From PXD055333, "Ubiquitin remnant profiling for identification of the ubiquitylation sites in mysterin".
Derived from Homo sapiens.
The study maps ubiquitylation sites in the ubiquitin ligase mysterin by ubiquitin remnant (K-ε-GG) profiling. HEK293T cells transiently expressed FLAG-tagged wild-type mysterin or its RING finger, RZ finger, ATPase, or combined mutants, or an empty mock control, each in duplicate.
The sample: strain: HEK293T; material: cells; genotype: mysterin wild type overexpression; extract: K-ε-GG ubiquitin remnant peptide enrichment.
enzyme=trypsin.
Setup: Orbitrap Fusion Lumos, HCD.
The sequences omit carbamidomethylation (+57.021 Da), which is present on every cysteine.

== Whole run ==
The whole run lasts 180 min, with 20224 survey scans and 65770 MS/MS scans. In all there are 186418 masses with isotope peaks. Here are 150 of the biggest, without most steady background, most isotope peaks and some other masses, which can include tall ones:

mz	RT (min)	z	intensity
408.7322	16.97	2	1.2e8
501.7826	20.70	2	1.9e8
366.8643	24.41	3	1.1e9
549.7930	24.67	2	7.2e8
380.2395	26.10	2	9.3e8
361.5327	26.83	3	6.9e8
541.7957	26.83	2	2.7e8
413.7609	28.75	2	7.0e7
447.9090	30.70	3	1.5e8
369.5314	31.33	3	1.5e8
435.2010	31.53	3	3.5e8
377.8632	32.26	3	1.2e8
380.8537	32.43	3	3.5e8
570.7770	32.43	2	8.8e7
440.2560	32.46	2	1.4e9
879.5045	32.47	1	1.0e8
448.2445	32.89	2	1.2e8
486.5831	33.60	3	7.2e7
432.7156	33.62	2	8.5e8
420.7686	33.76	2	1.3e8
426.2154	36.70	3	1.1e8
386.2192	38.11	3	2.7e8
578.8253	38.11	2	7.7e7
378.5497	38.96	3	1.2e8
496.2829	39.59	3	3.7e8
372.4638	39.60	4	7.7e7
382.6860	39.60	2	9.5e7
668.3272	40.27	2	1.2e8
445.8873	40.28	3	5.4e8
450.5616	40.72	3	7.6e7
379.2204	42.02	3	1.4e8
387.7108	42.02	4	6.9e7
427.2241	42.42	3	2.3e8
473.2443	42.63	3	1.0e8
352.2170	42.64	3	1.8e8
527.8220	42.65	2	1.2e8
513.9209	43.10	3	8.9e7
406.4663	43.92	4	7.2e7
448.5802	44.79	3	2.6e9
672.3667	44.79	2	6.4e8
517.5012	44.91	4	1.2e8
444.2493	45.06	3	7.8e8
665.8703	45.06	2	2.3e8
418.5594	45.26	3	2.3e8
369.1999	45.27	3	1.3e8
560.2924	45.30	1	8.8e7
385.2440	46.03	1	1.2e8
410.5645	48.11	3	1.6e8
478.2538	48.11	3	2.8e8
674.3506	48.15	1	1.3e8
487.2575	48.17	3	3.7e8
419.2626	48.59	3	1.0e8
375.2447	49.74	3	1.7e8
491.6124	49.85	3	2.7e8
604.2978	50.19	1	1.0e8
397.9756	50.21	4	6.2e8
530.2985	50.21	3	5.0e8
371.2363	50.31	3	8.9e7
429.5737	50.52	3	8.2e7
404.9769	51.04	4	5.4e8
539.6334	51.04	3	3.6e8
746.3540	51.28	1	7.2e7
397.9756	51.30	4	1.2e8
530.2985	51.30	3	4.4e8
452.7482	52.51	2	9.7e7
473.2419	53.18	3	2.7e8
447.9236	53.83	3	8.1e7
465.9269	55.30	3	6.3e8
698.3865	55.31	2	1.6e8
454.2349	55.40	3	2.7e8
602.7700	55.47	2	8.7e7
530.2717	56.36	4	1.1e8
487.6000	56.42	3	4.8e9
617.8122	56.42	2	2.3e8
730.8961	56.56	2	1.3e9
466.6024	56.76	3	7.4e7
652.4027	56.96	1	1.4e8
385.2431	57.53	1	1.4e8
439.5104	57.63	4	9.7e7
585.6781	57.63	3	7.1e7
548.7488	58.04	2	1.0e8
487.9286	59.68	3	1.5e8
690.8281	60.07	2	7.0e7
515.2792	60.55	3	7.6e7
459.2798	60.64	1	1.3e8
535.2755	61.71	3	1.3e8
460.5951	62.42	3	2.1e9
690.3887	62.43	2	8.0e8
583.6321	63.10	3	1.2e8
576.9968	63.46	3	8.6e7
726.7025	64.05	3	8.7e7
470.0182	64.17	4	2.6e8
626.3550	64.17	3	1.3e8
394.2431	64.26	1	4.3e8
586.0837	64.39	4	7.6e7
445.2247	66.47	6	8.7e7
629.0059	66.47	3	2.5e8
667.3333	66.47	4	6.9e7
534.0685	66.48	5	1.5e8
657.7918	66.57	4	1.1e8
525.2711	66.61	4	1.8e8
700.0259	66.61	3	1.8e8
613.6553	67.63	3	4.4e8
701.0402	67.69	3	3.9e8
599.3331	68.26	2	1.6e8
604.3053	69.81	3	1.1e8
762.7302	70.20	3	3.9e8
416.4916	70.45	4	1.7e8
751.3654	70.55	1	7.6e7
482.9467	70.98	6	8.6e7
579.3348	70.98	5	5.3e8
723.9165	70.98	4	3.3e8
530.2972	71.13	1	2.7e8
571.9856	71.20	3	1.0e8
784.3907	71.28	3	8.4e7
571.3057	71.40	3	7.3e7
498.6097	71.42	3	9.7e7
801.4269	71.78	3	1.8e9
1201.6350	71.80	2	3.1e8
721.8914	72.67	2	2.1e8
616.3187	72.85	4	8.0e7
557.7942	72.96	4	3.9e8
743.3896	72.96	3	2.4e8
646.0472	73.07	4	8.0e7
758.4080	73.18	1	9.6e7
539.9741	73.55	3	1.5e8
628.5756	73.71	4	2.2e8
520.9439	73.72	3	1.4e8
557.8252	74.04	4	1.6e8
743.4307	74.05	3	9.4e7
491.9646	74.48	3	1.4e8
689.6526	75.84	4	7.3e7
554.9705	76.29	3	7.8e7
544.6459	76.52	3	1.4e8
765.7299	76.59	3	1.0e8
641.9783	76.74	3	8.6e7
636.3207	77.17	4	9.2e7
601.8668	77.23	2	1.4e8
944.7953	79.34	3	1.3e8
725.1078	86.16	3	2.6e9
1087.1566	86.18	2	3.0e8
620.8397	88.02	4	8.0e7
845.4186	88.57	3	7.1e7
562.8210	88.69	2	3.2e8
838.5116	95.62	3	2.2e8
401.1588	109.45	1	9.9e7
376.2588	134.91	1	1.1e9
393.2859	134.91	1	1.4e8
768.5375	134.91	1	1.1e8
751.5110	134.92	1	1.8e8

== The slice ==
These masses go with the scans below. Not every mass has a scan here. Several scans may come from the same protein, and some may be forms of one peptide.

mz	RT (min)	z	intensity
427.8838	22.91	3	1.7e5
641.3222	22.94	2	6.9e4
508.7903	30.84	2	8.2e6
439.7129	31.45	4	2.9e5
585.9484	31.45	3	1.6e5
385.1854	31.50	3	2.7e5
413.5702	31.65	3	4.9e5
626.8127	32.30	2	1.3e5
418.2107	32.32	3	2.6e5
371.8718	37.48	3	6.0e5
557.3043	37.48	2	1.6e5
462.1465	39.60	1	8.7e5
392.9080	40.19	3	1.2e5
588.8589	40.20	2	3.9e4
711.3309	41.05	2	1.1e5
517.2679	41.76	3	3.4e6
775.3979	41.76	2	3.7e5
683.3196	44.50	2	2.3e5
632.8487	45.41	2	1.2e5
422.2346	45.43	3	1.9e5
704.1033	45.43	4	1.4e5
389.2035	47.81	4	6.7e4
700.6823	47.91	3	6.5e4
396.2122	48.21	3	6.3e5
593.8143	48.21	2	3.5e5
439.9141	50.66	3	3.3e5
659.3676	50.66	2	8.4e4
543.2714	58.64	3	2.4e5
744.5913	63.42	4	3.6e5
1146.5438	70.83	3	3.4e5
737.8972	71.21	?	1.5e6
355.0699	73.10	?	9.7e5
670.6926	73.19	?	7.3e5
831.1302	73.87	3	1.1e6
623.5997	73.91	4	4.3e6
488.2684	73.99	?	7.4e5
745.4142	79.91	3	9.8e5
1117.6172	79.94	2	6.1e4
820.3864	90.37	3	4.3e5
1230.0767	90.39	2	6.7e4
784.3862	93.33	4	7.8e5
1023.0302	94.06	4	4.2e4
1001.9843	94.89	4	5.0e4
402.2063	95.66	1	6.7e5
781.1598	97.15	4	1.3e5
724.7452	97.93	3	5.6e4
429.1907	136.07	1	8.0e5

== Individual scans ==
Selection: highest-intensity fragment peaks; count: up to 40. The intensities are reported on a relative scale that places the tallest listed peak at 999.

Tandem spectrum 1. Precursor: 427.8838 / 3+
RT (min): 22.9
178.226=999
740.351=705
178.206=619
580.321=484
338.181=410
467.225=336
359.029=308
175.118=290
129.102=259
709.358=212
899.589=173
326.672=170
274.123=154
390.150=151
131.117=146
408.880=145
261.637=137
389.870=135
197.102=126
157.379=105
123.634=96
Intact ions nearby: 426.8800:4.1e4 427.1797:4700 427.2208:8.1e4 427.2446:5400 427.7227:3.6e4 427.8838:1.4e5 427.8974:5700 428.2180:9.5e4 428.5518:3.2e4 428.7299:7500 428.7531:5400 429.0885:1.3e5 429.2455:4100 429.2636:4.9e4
Candidate: KQQMGK[GG]EYR, probability 85%
From: 14-3-3 protein beta/alpha (YWHAB, P31946)
Peak identities: 175.118 [y1], 338.181 [y2], 467.225 [y3], 709.358 [y4]

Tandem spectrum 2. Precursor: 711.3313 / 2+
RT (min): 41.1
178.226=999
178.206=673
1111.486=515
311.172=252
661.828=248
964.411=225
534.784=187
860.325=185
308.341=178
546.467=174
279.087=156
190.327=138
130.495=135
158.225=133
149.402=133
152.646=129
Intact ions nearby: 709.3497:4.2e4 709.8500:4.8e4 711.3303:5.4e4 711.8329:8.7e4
Candidate: NPVFDDEEK[GG]SK, probability 45%; or NPVFDDEEKSK[GG], probability 10%
Same sequence; the site is what is uncertain.
From: ADP-ribosylation factor-binding protein GGA3 (GGA3, Q9NZ52), if the peptide is right
Peak identities for the first candidate: 964.411 [y7], 1111.486 [y8], 311.172 [b3]

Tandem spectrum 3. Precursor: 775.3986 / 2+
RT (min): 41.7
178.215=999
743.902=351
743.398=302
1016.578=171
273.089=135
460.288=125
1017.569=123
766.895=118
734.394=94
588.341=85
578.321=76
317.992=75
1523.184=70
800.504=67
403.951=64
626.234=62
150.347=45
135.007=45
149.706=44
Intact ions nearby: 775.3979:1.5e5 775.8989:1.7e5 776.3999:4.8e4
Candidate: [Acetyl]-TM[Oxidation]DKSELVQK[GG]AK, probability 85%; or [Acetyl]-TM[Oxidation]DKSELVQKAK[GG], probability 5%
Same sequence; the site is what is uncertain.
From: 14-3-3 protein beta/alpha (YWHAB, P31946)
Peak identities for the first candidate: 460.288 [y3], 588.341 [y4], 800.504 [y6], 1016.578 [y8], 273.089 [b2-H2O], 743.398 [parent-CH4SO++], 766.895 [parent-NH3++], 743.902 [parent-CH4SO++ iso1]

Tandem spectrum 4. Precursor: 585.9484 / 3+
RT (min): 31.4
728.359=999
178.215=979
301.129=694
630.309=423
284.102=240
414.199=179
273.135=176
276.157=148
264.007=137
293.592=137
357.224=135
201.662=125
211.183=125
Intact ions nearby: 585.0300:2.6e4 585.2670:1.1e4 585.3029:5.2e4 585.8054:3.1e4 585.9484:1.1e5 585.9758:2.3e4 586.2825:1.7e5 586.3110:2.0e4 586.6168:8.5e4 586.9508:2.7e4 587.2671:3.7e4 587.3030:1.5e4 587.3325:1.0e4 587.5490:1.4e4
Candidate: YHPDK[GG]NKEPGAEEK, probability 30%; or YHPDKNK[GG]EPGAEEK, probability 30%
Same sequence; the site is what is uncertain.
From: DnaJ homolog subfamily B member 1 (DNAJB1, P25685), if the peptide is right
Peak identities for the first candidate: 276.157 [y2], 630.309 [y6], 728.359 [y12++], 301.129 [b2], 273.135 [a2]

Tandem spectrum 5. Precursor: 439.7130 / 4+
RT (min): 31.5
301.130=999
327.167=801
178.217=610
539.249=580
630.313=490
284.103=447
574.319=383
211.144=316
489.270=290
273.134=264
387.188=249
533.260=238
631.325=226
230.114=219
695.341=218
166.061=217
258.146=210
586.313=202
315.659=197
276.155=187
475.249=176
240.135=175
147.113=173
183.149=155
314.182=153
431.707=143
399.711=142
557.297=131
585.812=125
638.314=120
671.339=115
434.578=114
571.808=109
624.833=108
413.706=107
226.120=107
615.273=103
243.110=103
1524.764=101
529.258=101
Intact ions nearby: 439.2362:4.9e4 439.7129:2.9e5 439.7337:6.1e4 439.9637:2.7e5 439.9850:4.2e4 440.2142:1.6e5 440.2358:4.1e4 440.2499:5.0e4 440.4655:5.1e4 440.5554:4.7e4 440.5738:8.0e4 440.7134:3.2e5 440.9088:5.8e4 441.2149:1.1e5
Candidate: YHPDKNK[GG]EPGAEEK, probability 50%; or YHPDK[GG]NKEPGAEEK, probability 35%
Same sequence; the site is what is uncertain.
From: DnaJ homolog subfamily B member 1 (DNAJB1, P25685)
Peak identities for the first candidate: 147.113 [y1], 276.155 [y2], 533.260 [y5], 630.313 [y6], 315.659 [y6++], 301.130 [b2], 258.146 [y2-H2O], 387.188 [y3-H2O], 273.134 [a2], 226.120 [PGA internal]

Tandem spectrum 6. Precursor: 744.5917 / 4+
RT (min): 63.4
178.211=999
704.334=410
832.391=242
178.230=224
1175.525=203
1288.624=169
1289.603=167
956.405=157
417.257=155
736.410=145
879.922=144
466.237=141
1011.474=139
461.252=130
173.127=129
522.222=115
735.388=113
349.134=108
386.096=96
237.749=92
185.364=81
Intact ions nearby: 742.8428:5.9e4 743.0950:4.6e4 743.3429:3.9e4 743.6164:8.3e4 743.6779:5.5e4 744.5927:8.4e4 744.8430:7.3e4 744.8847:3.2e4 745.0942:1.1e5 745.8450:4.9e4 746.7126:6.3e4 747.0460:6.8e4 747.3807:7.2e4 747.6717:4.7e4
Candidate: TVQHQDCSPLSGDYVIEDVQGDDK[GG]R, probability 90%
From: eEF1A lysine and N-terminal methyltransferase (METTL13, Q8N6R0)
Peak identities: 417.257 [y2], 704.334 [y5], 832.391 [y6], 1175.525 [y9], 1288.624 [y10], 466.237 [b4], 956.405 [b8], 173.127 [a2]

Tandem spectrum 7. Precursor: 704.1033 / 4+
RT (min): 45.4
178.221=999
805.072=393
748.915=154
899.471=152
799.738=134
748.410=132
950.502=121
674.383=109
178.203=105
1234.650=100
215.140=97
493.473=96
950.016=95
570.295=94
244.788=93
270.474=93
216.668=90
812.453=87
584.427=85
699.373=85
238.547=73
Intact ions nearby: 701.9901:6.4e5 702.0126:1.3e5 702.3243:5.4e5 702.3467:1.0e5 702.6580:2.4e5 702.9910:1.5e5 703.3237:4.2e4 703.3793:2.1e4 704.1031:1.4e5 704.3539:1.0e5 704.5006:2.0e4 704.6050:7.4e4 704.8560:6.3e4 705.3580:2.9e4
Candidate: LTADPGGSSETSSQVLENHTKPK[GG]TSK, probability 70%; or LTADPGGSSETSSQVLENHTKPKTSK[GG], probability 10%; or LTADPGGSSETSSQVLENHTK[GG]PKTSK, probability 5%
Same sequence; the site is what is uncertain.
From: DNA repair protein complementing XP-C cells (XPC, Q01831)
Peak identities for the first candidate: 674.383 [y5], 748.410 [y12++], 812.453 [y13++], 899.471 [y15++], 950.016 [y16++], 805.072 [y22+++], 215.140 [b2], 748.915 [y12++ iso1]

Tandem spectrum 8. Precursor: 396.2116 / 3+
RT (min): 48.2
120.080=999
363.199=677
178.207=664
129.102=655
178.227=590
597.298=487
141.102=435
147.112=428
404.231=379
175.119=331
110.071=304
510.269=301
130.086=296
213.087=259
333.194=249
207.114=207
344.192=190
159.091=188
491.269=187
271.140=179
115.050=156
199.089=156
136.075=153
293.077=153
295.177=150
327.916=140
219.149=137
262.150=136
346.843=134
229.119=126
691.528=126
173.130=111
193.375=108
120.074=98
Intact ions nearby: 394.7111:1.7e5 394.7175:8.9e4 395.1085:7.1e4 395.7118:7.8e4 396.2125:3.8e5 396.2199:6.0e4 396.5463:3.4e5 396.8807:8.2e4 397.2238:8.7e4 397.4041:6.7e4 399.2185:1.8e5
Candidate: TK[GG]FVSFTSR, probability 99%
From: Ephexin-1 (NGEF, Q8N5V2)
Peak identities: 175.119 [y1], 262.150 [y2], 363.199 [y3], 510.269 [y4], 597.298 [y5], 344.192 [b2], 491.269 [b3], 120.080 [imm. F]

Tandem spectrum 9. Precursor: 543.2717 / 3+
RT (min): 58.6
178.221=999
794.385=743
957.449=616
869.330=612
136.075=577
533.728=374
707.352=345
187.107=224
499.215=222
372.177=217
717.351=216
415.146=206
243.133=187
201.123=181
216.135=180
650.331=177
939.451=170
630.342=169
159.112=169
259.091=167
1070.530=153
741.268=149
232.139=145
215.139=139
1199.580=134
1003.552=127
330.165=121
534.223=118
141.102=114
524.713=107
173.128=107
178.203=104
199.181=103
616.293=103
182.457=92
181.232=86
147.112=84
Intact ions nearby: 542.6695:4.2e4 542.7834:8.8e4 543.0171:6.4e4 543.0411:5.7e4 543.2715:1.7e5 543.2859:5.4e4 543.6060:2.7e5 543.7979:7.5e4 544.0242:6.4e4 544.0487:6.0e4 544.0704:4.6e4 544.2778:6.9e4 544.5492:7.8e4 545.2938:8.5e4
Candidate: VSLEEIYSGCTK[GG]K, probability 95%
From: DnaJ homolog subfamily B member 1 (DNAJB1, P25685)
Peak identities: 147.112 [y1], 650.331 [y4], 707.352 [y5], 794.385 [y6], 957.449 [y7], 1070.530 [y8], 1199.580 [y9], 187.107 [b2], 159.112 [a2], 330.165 [SLE internal], 372.177 [LEE internal], 136.075 [imm. Y]

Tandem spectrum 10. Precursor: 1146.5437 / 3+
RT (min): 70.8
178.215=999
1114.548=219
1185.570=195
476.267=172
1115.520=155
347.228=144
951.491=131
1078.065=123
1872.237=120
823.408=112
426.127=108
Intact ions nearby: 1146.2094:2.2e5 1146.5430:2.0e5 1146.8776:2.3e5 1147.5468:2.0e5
Candidate: YLSEVASGDNK[GG]QTTVSNSQQAYQEAFEISK with an M+1 precursor, probability 60%
From: 14-3-3 protein beta/alpha (YWHAB, P31946), if the peptide is right
Peak identities: 347.228 [y3], 476.267 [y4], 823.408 [y7], 951.491 [y8], 1114.548 [y9], 1185.570 [y10]

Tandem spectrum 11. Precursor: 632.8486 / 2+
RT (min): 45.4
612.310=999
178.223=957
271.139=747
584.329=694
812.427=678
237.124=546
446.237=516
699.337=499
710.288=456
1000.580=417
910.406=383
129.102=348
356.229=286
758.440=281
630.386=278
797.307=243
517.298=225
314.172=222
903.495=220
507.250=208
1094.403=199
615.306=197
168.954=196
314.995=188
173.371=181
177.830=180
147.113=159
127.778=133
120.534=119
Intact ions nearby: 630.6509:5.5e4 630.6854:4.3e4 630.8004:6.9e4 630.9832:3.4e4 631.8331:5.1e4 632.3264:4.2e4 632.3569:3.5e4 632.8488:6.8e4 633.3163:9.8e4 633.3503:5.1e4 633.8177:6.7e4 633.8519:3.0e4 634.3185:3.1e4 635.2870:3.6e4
Candidate: TYK[GG]QLLQEK, probability 99%
From: Ephexin-1 (NGEF, Q8N5V2)
Peak identities: 147.113 [y1], 517.298 [y4], 630.386 [y5], 758.440 [y6], 1000.580 [y7], 507.250 [b3], 129.102 [y1-H2O], 237.124 [a2]

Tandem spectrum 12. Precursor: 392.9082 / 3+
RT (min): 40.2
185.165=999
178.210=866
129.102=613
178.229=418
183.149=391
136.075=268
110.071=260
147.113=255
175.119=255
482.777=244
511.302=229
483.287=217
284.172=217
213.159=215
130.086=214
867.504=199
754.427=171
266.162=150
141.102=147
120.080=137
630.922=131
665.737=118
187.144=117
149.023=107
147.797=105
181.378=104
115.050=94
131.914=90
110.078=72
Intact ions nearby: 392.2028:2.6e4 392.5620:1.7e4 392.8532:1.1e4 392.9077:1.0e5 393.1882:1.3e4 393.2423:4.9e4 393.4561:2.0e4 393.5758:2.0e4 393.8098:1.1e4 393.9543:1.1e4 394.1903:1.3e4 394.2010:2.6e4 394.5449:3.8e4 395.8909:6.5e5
Candidate: VIPLK[GG]EVHK, probability 99%
From: Pleckstrin homology domain-containing family A member 1 (PLEKHA1, Q9HB21)
Peak identities: 147.113 [y1], 284.172 [y2], 754.427 [y5], 867.504 [y6], 482.777 [y7++], 213.159 [b2], 129.102 [y1-H2O], 130.086 [y1-NH3], 266.162 [y2-H2O], 185.165 [a2], 110.071 [imm. H]

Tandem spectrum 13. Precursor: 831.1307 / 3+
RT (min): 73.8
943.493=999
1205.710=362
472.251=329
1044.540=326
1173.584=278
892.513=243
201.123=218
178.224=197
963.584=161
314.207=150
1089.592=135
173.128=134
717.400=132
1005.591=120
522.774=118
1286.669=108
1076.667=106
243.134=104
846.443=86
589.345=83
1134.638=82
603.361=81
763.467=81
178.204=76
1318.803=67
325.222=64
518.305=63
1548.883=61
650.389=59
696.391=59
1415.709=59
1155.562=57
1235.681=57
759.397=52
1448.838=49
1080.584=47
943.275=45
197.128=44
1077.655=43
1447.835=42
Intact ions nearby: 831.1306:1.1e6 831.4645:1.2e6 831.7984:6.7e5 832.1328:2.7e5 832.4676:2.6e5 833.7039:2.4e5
Candidate: SLLPVKPVEIEIETPEQAK[GG]TR, probability 99%
From: DNA repair protein complementing XP-C cells (XPC, Q01831)
Peak identities: 518.305 [y3], 589.345 [y4], 717.400 [y5], 846.443 [y6], 943.493 [y7], 472.251 [y7++], 1044.540 [y8], 522.774 [y8++], 1173.584 [y9], 1286.669 [y10], 1415.709 [y11], 1089.592 [y18++], 201.123 [b2], 314.207 [b3], 963.584 [b9], 1076.667 [b10], 1205.710 [b11], 603.361 [b11++], 1318.803 [b12], 1447.835 [b13], 1548.883 [b14], 1155.562 [y9-H2O], 1080.584 [y18-H2O++], 173.128 [a2], 197.128 [PV internal], 243.134 [EI internal], 325.222 [PVK internal], 650.389 [PVKPVE internal], 1448.838 [b13 iso1]

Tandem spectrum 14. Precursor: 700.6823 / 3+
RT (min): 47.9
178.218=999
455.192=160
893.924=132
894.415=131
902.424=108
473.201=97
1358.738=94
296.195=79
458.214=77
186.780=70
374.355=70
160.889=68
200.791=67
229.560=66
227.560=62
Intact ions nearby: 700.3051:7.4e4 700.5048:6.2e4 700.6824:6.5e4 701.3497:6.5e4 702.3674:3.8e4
Candidate: ITVPK[GG]QSDSQPNSDNLSR, probability 60%
From: Pleckstrin homology domain-containing family A member 1 (PLEKHA1, Q9HB21), if the peptide is right
Peak identities: 902.424 [y8], 893.924 [y15++], 296.195 [b3-H2O]

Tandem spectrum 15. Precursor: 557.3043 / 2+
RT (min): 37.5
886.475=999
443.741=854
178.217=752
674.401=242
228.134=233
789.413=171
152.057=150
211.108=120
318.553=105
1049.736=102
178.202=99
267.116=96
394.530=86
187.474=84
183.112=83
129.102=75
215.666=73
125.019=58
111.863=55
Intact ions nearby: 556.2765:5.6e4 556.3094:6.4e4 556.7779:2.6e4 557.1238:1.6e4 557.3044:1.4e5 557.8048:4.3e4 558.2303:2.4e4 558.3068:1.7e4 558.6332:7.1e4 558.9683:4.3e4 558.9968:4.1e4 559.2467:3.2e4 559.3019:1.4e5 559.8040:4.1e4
Candidate: LNPDGK[GG]SIR, probability 90%
From: DnaJ homolog subfamily B member 1 (DNAJB1, P25685)
Peak identities: 674.401 [y5], 886.475 [y7], 443.741 [y7++], 228.134 [b2], 211.108 [b2-NH3]

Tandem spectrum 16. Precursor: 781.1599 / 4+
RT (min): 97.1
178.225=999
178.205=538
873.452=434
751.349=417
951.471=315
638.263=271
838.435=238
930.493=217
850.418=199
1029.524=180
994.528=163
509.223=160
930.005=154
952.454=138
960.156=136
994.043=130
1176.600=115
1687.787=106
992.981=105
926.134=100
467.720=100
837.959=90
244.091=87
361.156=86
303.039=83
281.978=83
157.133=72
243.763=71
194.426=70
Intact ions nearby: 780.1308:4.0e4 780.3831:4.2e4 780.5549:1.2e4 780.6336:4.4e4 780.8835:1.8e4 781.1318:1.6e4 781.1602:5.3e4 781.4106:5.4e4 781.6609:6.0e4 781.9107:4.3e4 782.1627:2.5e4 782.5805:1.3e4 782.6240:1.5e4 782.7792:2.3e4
Candidate: LLAHK[GG]IQSPQEWEALQALTVLEACMK, probability 90%
From: ADP-ribosylation factor-binding protein GGA3 (GGA3, Q9NZ52)
Peak identities: 509.223 [y4], 638.263 [y5], 751.349 [y6], 850.418 [y7], 951.471 [y8], 873.452 [b14++], 930.005 [b15++], 467.720 [y8-NH3++]

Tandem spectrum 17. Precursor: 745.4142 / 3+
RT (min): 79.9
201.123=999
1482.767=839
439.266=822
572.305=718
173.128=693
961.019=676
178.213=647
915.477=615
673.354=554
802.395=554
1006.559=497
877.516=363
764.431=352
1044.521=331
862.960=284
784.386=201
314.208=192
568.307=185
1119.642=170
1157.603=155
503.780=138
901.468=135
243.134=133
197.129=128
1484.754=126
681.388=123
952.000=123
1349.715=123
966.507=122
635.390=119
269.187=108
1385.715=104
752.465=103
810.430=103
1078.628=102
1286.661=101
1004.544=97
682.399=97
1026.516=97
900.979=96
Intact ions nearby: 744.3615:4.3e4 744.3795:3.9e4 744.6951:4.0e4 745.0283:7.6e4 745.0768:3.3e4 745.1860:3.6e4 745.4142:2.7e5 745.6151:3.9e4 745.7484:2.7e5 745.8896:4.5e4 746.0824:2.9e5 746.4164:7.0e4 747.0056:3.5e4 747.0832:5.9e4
Compared with scan 13, the neutral mass is about 257.15 Da lighter. Shared peaks include that scan's b2 and b3. Shifted by that mass, divided by the ion's charge: scan 13's y18++ to 961.019 (y16++ here).
Candidate: SLLPVK[GG]PVEIEIETPEQAK, probability 99%
From: DNA repair protein complementing XP-C cells (XPC, Q01831)
Peak identities: 572.305 [y5], 673.354 [y6], 802.395 [y7], 915.477 [y8], 1044.521 [y9], 1157.603 [y10], 1385.715 [y12], 1482.767 [y13], 862.960 [y14++], 961.019 [y16++], 201.123 [b2], 314.208 [b3], 752.465 [b6], 784.386 [y7-H2O], 1026.516 [y9-H2O], 173.128 [a2], 197.129 [PV internal], 243.134 [EI internal], 439.266 [PVK[GG] internal], 568.307 [K[GG]PVE internal], 635.390 [PVK[GG]PV internal], 764.431 [PVK[GG]PVE internal]

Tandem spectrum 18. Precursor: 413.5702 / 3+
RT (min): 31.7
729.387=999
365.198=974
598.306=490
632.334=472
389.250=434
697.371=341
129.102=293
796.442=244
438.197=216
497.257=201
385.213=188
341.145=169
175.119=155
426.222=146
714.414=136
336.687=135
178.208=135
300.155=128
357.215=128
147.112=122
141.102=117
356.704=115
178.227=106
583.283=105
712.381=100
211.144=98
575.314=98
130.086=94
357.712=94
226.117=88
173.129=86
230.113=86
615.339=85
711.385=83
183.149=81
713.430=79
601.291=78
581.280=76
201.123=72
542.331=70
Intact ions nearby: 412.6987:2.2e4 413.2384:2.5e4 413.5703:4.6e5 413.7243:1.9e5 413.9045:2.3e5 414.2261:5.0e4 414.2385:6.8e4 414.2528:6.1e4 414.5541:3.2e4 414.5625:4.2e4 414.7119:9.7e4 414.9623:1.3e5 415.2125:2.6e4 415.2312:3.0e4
Candidate: LSK[GG]VVTANHR, probability 99%
From: GTPase-activating protein and VPS9 domain-containing protein 1 (GAPVD1, Q14C86)
Peak identities: 175.119 [y1], 426.222 [y3], 497.257 [y4], 598.306 [y5], 697.371 [y6], 796.442 [y7], 201.123 [b2], 542.331 [b4], 581.280 [y5-NH3], 173.129 [a2]

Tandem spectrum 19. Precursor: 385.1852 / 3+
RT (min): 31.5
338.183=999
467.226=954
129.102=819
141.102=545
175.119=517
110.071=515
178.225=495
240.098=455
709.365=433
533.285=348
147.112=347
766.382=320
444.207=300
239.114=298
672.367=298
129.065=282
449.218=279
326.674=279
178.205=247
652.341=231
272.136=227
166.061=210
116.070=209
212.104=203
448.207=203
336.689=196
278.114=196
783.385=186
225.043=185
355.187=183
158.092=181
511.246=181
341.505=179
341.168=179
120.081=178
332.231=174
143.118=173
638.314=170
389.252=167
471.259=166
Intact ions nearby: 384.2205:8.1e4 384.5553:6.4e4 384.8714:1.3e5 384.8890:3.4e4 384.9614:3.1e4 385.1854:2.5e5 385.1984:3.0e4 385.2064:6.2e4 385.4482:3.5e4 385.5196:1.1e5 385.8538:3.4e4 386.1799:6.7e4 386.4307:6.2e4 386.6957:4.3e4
Relative to scan 1, the neutral mass is about 128.10 Da lighter. Shared peaks include scan 1's y1, y2, y3 and y4.
Candidate: QQMGK[GG]EYR, probability 99%
From: 14-3-3 protein beta/alpha (YWHAB, P31946)
Peak identities: 175.119 [y1], 338.183 [y2], 467.226 [y3], 709.365 [y4], 355.187 [y4++], 766.382 [y5], 449.218 [y6++], 158.092 [y1-NH3], 239.114 [b2-H2O], 240.098 [b2-NH3]

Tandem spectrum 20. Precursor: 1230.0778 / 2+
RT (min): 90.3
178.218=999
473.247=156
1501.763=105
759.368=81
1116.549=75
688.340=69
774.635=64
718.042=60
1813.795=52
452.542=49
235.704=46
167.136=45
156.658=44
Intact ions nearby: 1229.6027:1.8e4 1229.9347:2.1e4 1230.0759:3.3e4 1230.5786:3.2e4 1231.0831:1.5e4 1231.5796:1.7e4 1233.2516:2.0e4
Candidate: [Acetyl]-AEAEGESLESWLNK[GG]ATNPSNR, probability 60%
From: ADP-ribosylation factor-binding protein GGA3 (GGA3, Q9NZ52), if the peptide is right
Peak identities: 473.247 [y4], 688.340 [y6], 759.368 [y7], 1501.763 [y12]

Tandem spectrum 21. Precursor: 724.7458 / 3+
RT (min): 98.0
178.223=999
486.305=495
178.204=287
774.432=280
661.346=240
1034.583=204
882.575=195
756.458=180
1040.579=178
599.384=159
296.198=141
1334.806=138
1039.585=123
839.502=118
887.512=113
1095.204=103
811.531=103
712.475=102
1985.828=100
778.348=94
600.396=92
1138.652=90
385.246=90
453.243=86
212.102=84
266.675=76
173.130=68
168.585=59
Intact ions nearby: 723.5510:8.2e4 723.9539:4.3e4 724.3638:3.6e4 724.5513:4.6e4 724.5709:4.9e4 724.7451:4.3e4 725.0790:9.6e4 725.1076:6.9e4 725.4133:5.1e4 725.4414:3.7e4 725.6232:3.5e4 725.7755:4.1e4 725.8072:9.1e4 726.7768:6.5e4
Candidate: VK[GG]SILTPEGVFILNLVCR, probability 90%
From: eEF1A lysine and N-terminal methyltransferase (METTL13, Q8N6R0)
Peak identities: 661.346 [y5], 774.432 [y6], 887.512 [y7], 1034.583 [y8], 756.458 [b6], 1039.585 [b9], 1138.652 [b10]

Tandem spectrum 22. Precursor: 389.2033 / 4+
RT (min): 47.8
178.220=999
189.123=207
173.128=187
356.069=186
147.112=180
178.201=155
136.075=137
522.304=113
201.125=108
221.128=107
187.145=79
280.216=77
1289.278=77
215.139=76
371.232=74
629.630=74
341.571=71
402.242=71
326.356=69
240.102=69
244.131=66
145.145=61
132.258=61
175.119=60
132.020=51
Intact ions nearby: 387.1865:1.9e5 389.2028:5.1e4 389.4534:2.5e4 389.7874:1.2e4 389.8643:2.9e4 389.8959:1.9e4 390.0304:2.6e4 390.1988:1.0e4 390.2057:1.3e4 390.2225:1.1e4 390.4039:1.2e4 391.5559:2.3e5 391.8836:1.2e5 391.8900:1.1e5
Candidate: no peptide assigned

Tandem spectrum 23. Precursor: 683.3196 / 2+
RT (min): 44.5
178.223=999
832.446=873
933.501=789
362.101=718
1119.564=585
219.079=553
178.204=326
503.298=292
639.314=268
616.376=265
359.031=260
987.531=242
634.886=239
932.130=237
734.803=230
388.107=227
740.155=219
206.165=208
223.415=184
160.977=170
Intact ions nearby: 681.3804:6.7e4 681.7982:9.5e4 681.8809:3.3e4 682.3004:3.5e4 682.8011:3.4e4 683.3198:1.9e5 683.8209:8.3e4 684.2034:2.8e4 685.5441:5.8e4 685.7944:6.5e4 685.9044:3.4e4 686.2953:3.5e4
Candidate: DMDATSELK[GG]NK, probability 75%; or DMDATSELKNK[GG], probability 20%
Same sequence; the site is what is uncertain.
From: ER membrane protein complex subunit 5 (MMGT1, Q8N4V1)
Peak identities for the first candidate: 503.298 [y3], 616.376 [y4], 832.446 [y6], 933.501 [y7], 1119.564 [y9], 362.101 [b3], 219.079 [a2]

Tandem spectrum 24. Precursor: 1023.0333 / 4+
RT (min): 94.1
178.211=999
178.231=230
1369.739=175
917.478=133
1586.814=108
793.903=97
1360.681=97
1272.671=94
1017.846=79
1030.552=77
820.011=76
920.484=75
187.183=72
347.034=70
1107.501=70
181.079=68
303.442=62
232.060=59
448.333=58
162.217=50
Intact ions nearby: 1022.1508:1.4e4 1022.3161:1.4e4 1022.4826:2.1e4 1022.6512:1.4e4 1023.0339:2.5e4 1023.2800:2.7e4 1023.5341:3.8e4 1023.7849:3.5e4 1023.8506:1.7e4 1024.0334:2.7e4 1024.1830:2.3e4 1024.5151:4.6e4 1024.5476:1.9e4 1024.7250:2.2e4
Candidate: RIEGEVNEILFCQLHPEQK[GG]LATPELLETAQALER, probability 60%
From: eEF1A lysine and N-terminal methyltransferase (METTL13, Q8N6R0), if the peptide is right
Peak identities: 917.478 [y8], 1030.552 [y9], 1272.671 [y11], 1369.739 [y12], 1360.681 [b22++], 1586.814 [b26++]

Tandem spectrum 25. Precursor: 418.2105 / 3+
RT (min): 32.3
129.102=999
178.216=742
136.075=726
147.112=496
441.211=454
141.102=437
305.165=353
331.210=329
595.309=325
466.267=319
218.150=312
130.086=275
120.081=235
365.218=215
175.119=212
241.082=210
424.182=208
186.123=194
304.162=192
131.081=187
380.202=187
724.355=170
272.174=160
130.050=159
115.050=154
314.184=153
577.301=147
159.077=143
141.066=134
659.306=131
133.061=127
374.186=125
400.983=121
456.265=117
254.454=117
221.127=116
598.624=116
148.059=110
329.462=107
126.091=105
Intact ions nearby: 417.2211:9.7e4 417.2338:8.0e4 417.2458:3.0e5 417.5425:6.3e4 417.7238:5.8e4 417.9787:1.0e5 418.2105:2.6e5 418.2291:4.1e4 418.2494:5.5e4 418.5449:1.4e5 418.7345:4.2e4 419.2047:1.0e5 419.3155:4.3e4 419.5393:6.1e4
Candidate: GTK[GG]QEETFAK, probability 99%
From: DNA repair protein complementing XP-C cells (XPC, Q01831)
Peak identities: 147.112 [y1], 218.150 [y2], 365.218 [y3], 466.267 [y4], 595.309 [y5], 724.355 [y6], 159.077 [b2], 129.102 [y1-H2O], 130.086 [y1-NH3], 577.301 [y5-H2O], 141.066 [b2-H2O], 131.081 [a2], 120.081 [imm. F]

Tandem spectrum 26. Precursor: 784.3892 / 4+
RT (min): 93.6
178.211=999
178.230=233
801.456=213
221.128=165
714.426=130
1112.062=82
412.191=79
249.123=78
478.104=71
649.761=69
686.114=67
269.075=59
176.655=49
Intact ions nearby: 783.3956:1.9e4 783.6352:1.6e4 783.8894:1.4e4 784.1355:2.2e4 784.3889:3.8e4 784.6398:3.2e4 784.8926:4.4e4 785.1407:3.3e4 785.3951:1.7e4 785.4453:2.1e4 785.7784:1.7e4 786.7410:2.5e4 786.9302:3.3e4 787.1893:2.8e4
Candidate: TFYVQADSPEEMHSWIK[GG]AVSGAIVAQR, probability 60%
From: Pleckstrin homology domain-containing family A member 1 (PLEKHA1, Q9HB21), if the peptide is right
Peak identities: 714.426 [y7], 801.456 [y8], 1112.062 [y19++], 249.123 [b2], 412.191 [b3], 221.128 [a2]

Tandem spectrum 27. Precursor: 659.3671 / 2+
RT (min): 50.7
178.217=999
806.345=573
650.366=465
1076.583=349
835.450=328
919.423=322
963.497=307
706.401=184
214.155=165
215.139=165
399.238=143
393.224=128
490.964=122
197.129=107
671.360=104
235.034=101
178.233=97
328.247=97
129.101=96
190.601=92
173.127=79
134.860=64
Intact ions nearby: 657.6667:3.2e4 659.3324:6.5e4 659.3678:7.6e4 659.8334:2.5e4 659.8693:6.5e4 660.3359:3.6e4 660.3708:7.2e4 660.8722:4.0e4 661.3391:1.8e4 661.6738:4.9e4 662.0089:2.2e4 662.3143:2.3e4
Candidate: QLLQEK[GG]AAFR, probability 99%
From: Ephexin-1 (NGEF, Q8N5V2)
Peak identities: 393.224 [y3], 706.401 [y5], 835.450 [y6], 963.497 [y7], 1076.583 [y8], 214.155 [a2], 650.366 [parent-H2O++]

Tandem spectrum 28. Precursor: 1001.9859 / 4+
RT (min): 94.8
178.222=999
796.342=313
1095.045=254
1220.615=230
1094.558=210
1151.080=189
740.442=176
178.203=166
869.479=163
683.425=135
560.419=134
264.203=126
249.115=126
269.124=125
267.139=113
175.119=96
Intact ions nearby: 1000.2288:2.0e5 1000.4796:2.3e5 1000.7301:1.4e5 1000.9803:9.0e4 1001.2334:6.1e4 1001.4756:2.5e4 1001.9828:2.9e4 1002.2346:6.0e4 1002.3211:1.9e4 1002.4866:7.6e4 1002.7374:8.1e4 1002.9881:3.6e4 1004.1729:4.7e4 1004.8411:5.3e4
Candidate: ATNPSNRQEDWEYIIGFCDQINK[GG]ELEGPQIAVR, probability 60%
From: ADP-ribosylation factor-binding protein GGA3 (GGA3, Q9NZ52), if the peptide is right
Peak identities: 175.119 [y1], 683.425 [y6], 740.442 [y7], 869.479 [y8], 1094.558 [y18++], 1151.080 [y19++], 796.342 [b13++], 269.124 [b3-H2O]

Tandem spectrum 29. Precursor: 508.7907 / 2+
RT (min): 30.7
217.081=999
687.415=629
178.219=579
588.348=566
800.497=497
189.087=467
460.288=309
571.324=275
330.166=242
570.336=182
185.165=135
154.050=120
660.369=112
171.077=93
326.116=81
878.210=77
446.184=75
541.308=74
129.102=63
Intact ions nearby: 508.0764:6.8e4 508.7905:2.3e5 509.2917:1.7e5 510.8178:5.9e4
Against scan 3, the neutral mass is about 533.22 Da lighter. Shared peaks include scan 3's y3, y4 and y6.
Candidate: SELVQK[GG]AK, probability 85%; or SELVQKAK[GG], probability 10%
Same sequence; the site is what is uncertain.
From: 14-3-3 protein beta/alpha (YWHAB, P31946)
Peak identities for the first candidate: 460.288 [y3], 588.348 [y4], 687.415 [y5], 800.497 [y6], 217.081 [b2], 330.166 [b3], 129.102 [y1-H2O], 570.336 [y4-H2O], 571.324 [y4-NH3], 189.087 [a2], 541.308 [VQK[GG]A internal]

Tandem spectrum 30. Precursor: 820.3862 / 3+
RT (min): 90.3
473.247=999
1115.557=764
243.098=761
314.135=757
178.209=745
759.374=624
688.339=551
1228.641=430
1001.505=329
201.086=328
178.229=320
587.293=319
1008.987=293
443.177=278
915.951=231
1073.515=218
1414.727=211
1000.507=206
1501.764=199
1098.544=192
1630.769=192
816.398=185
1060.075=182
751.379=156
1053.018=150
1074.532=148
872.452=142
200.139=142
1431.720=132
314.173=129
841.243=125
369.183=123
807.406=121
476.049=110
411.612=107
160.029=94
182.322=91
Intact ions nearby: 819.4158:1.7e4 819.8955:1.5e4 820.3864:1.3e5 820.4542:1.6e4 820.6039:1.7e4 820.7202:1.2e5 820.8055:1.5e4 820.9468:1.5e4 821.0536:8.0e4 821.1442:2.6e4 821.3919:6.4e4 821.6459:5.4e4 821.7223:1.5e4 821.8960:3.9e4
Candidate: [Acetyl]-AEAEGESLESWLNK[GG]ATNPSNR, probability 99%
From: ADP-ribosylation factor-binding protein GGA3 (GGA3, Q9NZ52)
Peak identities: 473.247 [y4], 587.293 [y5], 688.339 [y6], 759.374 [y7], 1001.505 [y8], 1115.557 [y9], 1228.641 [y10], 1414.727 [y11], 1501.764 [y12], 751.379 [y12++], 872.452 [y14++], 915.951 [y15++], 1008.987 [y17++], 1073.515 [y18++], 243.098 [b2], 314.135 [b3], 443.177 [b4], 1098.544 [y9-NH3], 201.086 [EA internal]

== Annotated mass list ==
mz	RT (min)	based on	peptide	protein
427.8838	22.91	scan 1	KQQMGK[GG]EYR	YWHAB
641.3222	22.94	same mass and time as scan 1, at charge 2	KQQMGK[GG]EYR	YWHAB
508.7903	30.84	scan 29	SELVQK[GG]AK (site uncertain)	YWHAB
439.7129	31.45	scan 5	YHPDKNK[GG]EPGAEEK (site uncertain)	DNAJB1
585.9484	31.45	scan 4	YHPDK[GG]NKEPGAEEK (only a guess)	DNAJB1, if the peptide is right
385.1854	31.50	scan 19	QQMGK[GG]EYR	YWHAB
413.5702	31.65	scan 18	LSK[GG]VVTANHR	GAPVD1
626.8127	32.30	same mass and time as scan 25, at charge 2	GTK[GG]QEETFAK	XPC
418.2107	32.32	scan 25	GTK[GG]QEETFAK	XPC
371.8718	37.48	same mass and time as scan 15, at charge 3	LNPDGK[GG]SIR	DNAJB1
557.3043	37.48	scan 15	LNPDGK[GG]SIR	DNAJB1
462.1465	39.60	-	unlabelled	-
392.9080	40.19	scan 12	VIPLK[GG]EVHK	PLEKHA1
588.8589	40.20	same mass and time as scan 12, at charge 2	VIPLK[GG]EVHK	PLEKHA1
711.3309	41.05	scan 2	NPVFDDEEK[GG]SK (only a guess)	GGA3, if the peptide is right
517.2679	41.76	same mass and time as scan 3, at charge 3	[Acetyl]-TM[Oxidation]DKSELVQK[GG]AK (site uncertain)	YWHAB
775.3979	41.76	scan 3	[Acetyl]-TM[Oxidation]DKSELVQK[GG]AK (site uncertain)	YWHAB
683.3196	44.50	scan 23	DMDATSELK[GG]NK (site uncertain)	MMGT1
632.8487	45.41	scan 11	TYK[GG]QLLQEK	NGEF
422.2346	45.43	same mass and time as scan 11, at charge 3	TYK[GG]QLLQEK	NGEF
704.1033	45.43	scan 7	LTADPGGSSETSSQVLENHTKPK[GG]TSK (site uncertain)	XPC
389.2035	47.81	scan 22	unlabelled	-
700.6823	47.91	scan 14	ITVPK[GG]QSDSQPNSDNLSR (uncertain)	PLEKHA1, if the peptide is right
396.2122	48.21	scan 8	TK[GG]FVSFTSR	NGEF
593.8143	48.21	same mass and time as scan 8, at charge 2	TK[GG]FVSFTSR	NGEF
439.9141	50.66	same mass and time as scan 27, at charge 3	QLLQEK[GG]AAFR	NGEF
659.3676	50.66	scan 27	QLLQEK[GG]AAFR	NGEF
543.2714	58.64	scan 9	VSLEEIYSGCTK[GG]K	DNAJB1
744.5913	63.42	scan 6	TVQHQDCSPLSGDYVIEDVQGDDK[GG]R	METTL13
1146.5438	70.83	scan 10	YLSEVASGDNK[GG]QTTVSNSQQAYQEAFEISK with an M+1 precursor (uncertain)	YWHAB, if the peptide is right
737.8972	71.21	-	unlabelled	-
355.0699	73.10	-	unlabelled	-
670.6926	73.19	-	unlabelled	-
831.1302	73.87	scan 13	SLLPVKPVEIEIETPEQAK[GG]TR	XPC
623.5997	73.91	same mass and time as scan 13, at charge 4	SLLPVKPVEIEIETPEQAK[GG]TR	XPC
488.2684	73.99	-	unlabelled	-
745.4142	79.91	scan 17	SLLPVK[GG]PVEIEIETPEQAK	XPC
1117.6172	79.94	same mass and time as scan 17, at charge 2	SLLPVK[GG]PVEIEIETPEQAK	XPC
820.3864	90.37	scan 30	[Acetyl]-AEAEGESLESWLNK[GG]ATNPSNR	GGA3
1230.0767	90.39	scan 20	[Acetyl]-AEAEGESLESWLNK[GG]ATNPSNR (uncertain)	GGA3, if the peptide is right
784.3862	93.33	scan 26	TFYVQADSPEEMHSWIK[GG]AVSGAIVAQR (uncertain)	PLEKHA1, if the peptide is right
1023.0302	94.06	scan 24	RIEGEVNEILFCQLHPEQK[GG]LATPELLETAQALER (uncertain)	METTL13, if the peptide is right
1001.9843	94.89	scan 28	ATNPSNRQEDWEYIIGFCDQINK[GG]ELEGPQIAVR (uncertain)	GGA3, if the peptide is right
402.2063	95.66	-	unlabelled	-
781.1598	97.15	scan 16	LLAHK[GG]IQSPQEWEALQALTVLEACMK	GGA3
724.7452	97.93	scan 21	VK[GG]SILTPEGVFILNLVCR	METTL13
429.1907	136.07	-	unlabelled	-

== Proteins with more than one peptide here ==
- Scans 1, 3, 19 and 29: 4 peptides of 14-3-3 protein beta/alpha (YWHAB, P31946). These scans cover residues 2-13 and 77-85 of its 246 residues. Scan 10 may belong here too.
- Scans 5, 9 and 15: 3 peptides of DnaJ homolog subfamily B member 1 (DNAJB1, P25685). These scans cover residues 31-44, 170-182 and 190-198 of its 340 residues. Scan 4 may belong here too.
- Scans 6 and 21: 2 peptides of eEF1A lysine and N-terminal methyltransferase (METTL13, Q8N6R0). These scans cover residues 385-409 and 601-618 of its 699 residues. Scan 24 may belong here too.
- Scans 7, 13, 17 and 25: 4 peptides of DNA repair protein complementing XP-C cells (XPC, Q01831). These scans cover residues 156-176 and 339-374 of its 940 residues.
- Scans 8, 11 and 27: 3 peptides of Ephexin-1 (NGEF, Q8N5V2). These scans cover residues 376-388 and 602-610 of its 710 residues.
- Scans 16 and 30: 2 peptides of ADP-ribosylation factor-binding protein GGA3 (GGA3, Q9NZ52). These scans cover residues 2-22 and 49-74 of its 723 residues. Scans 2, 20 and 28 may belong here too.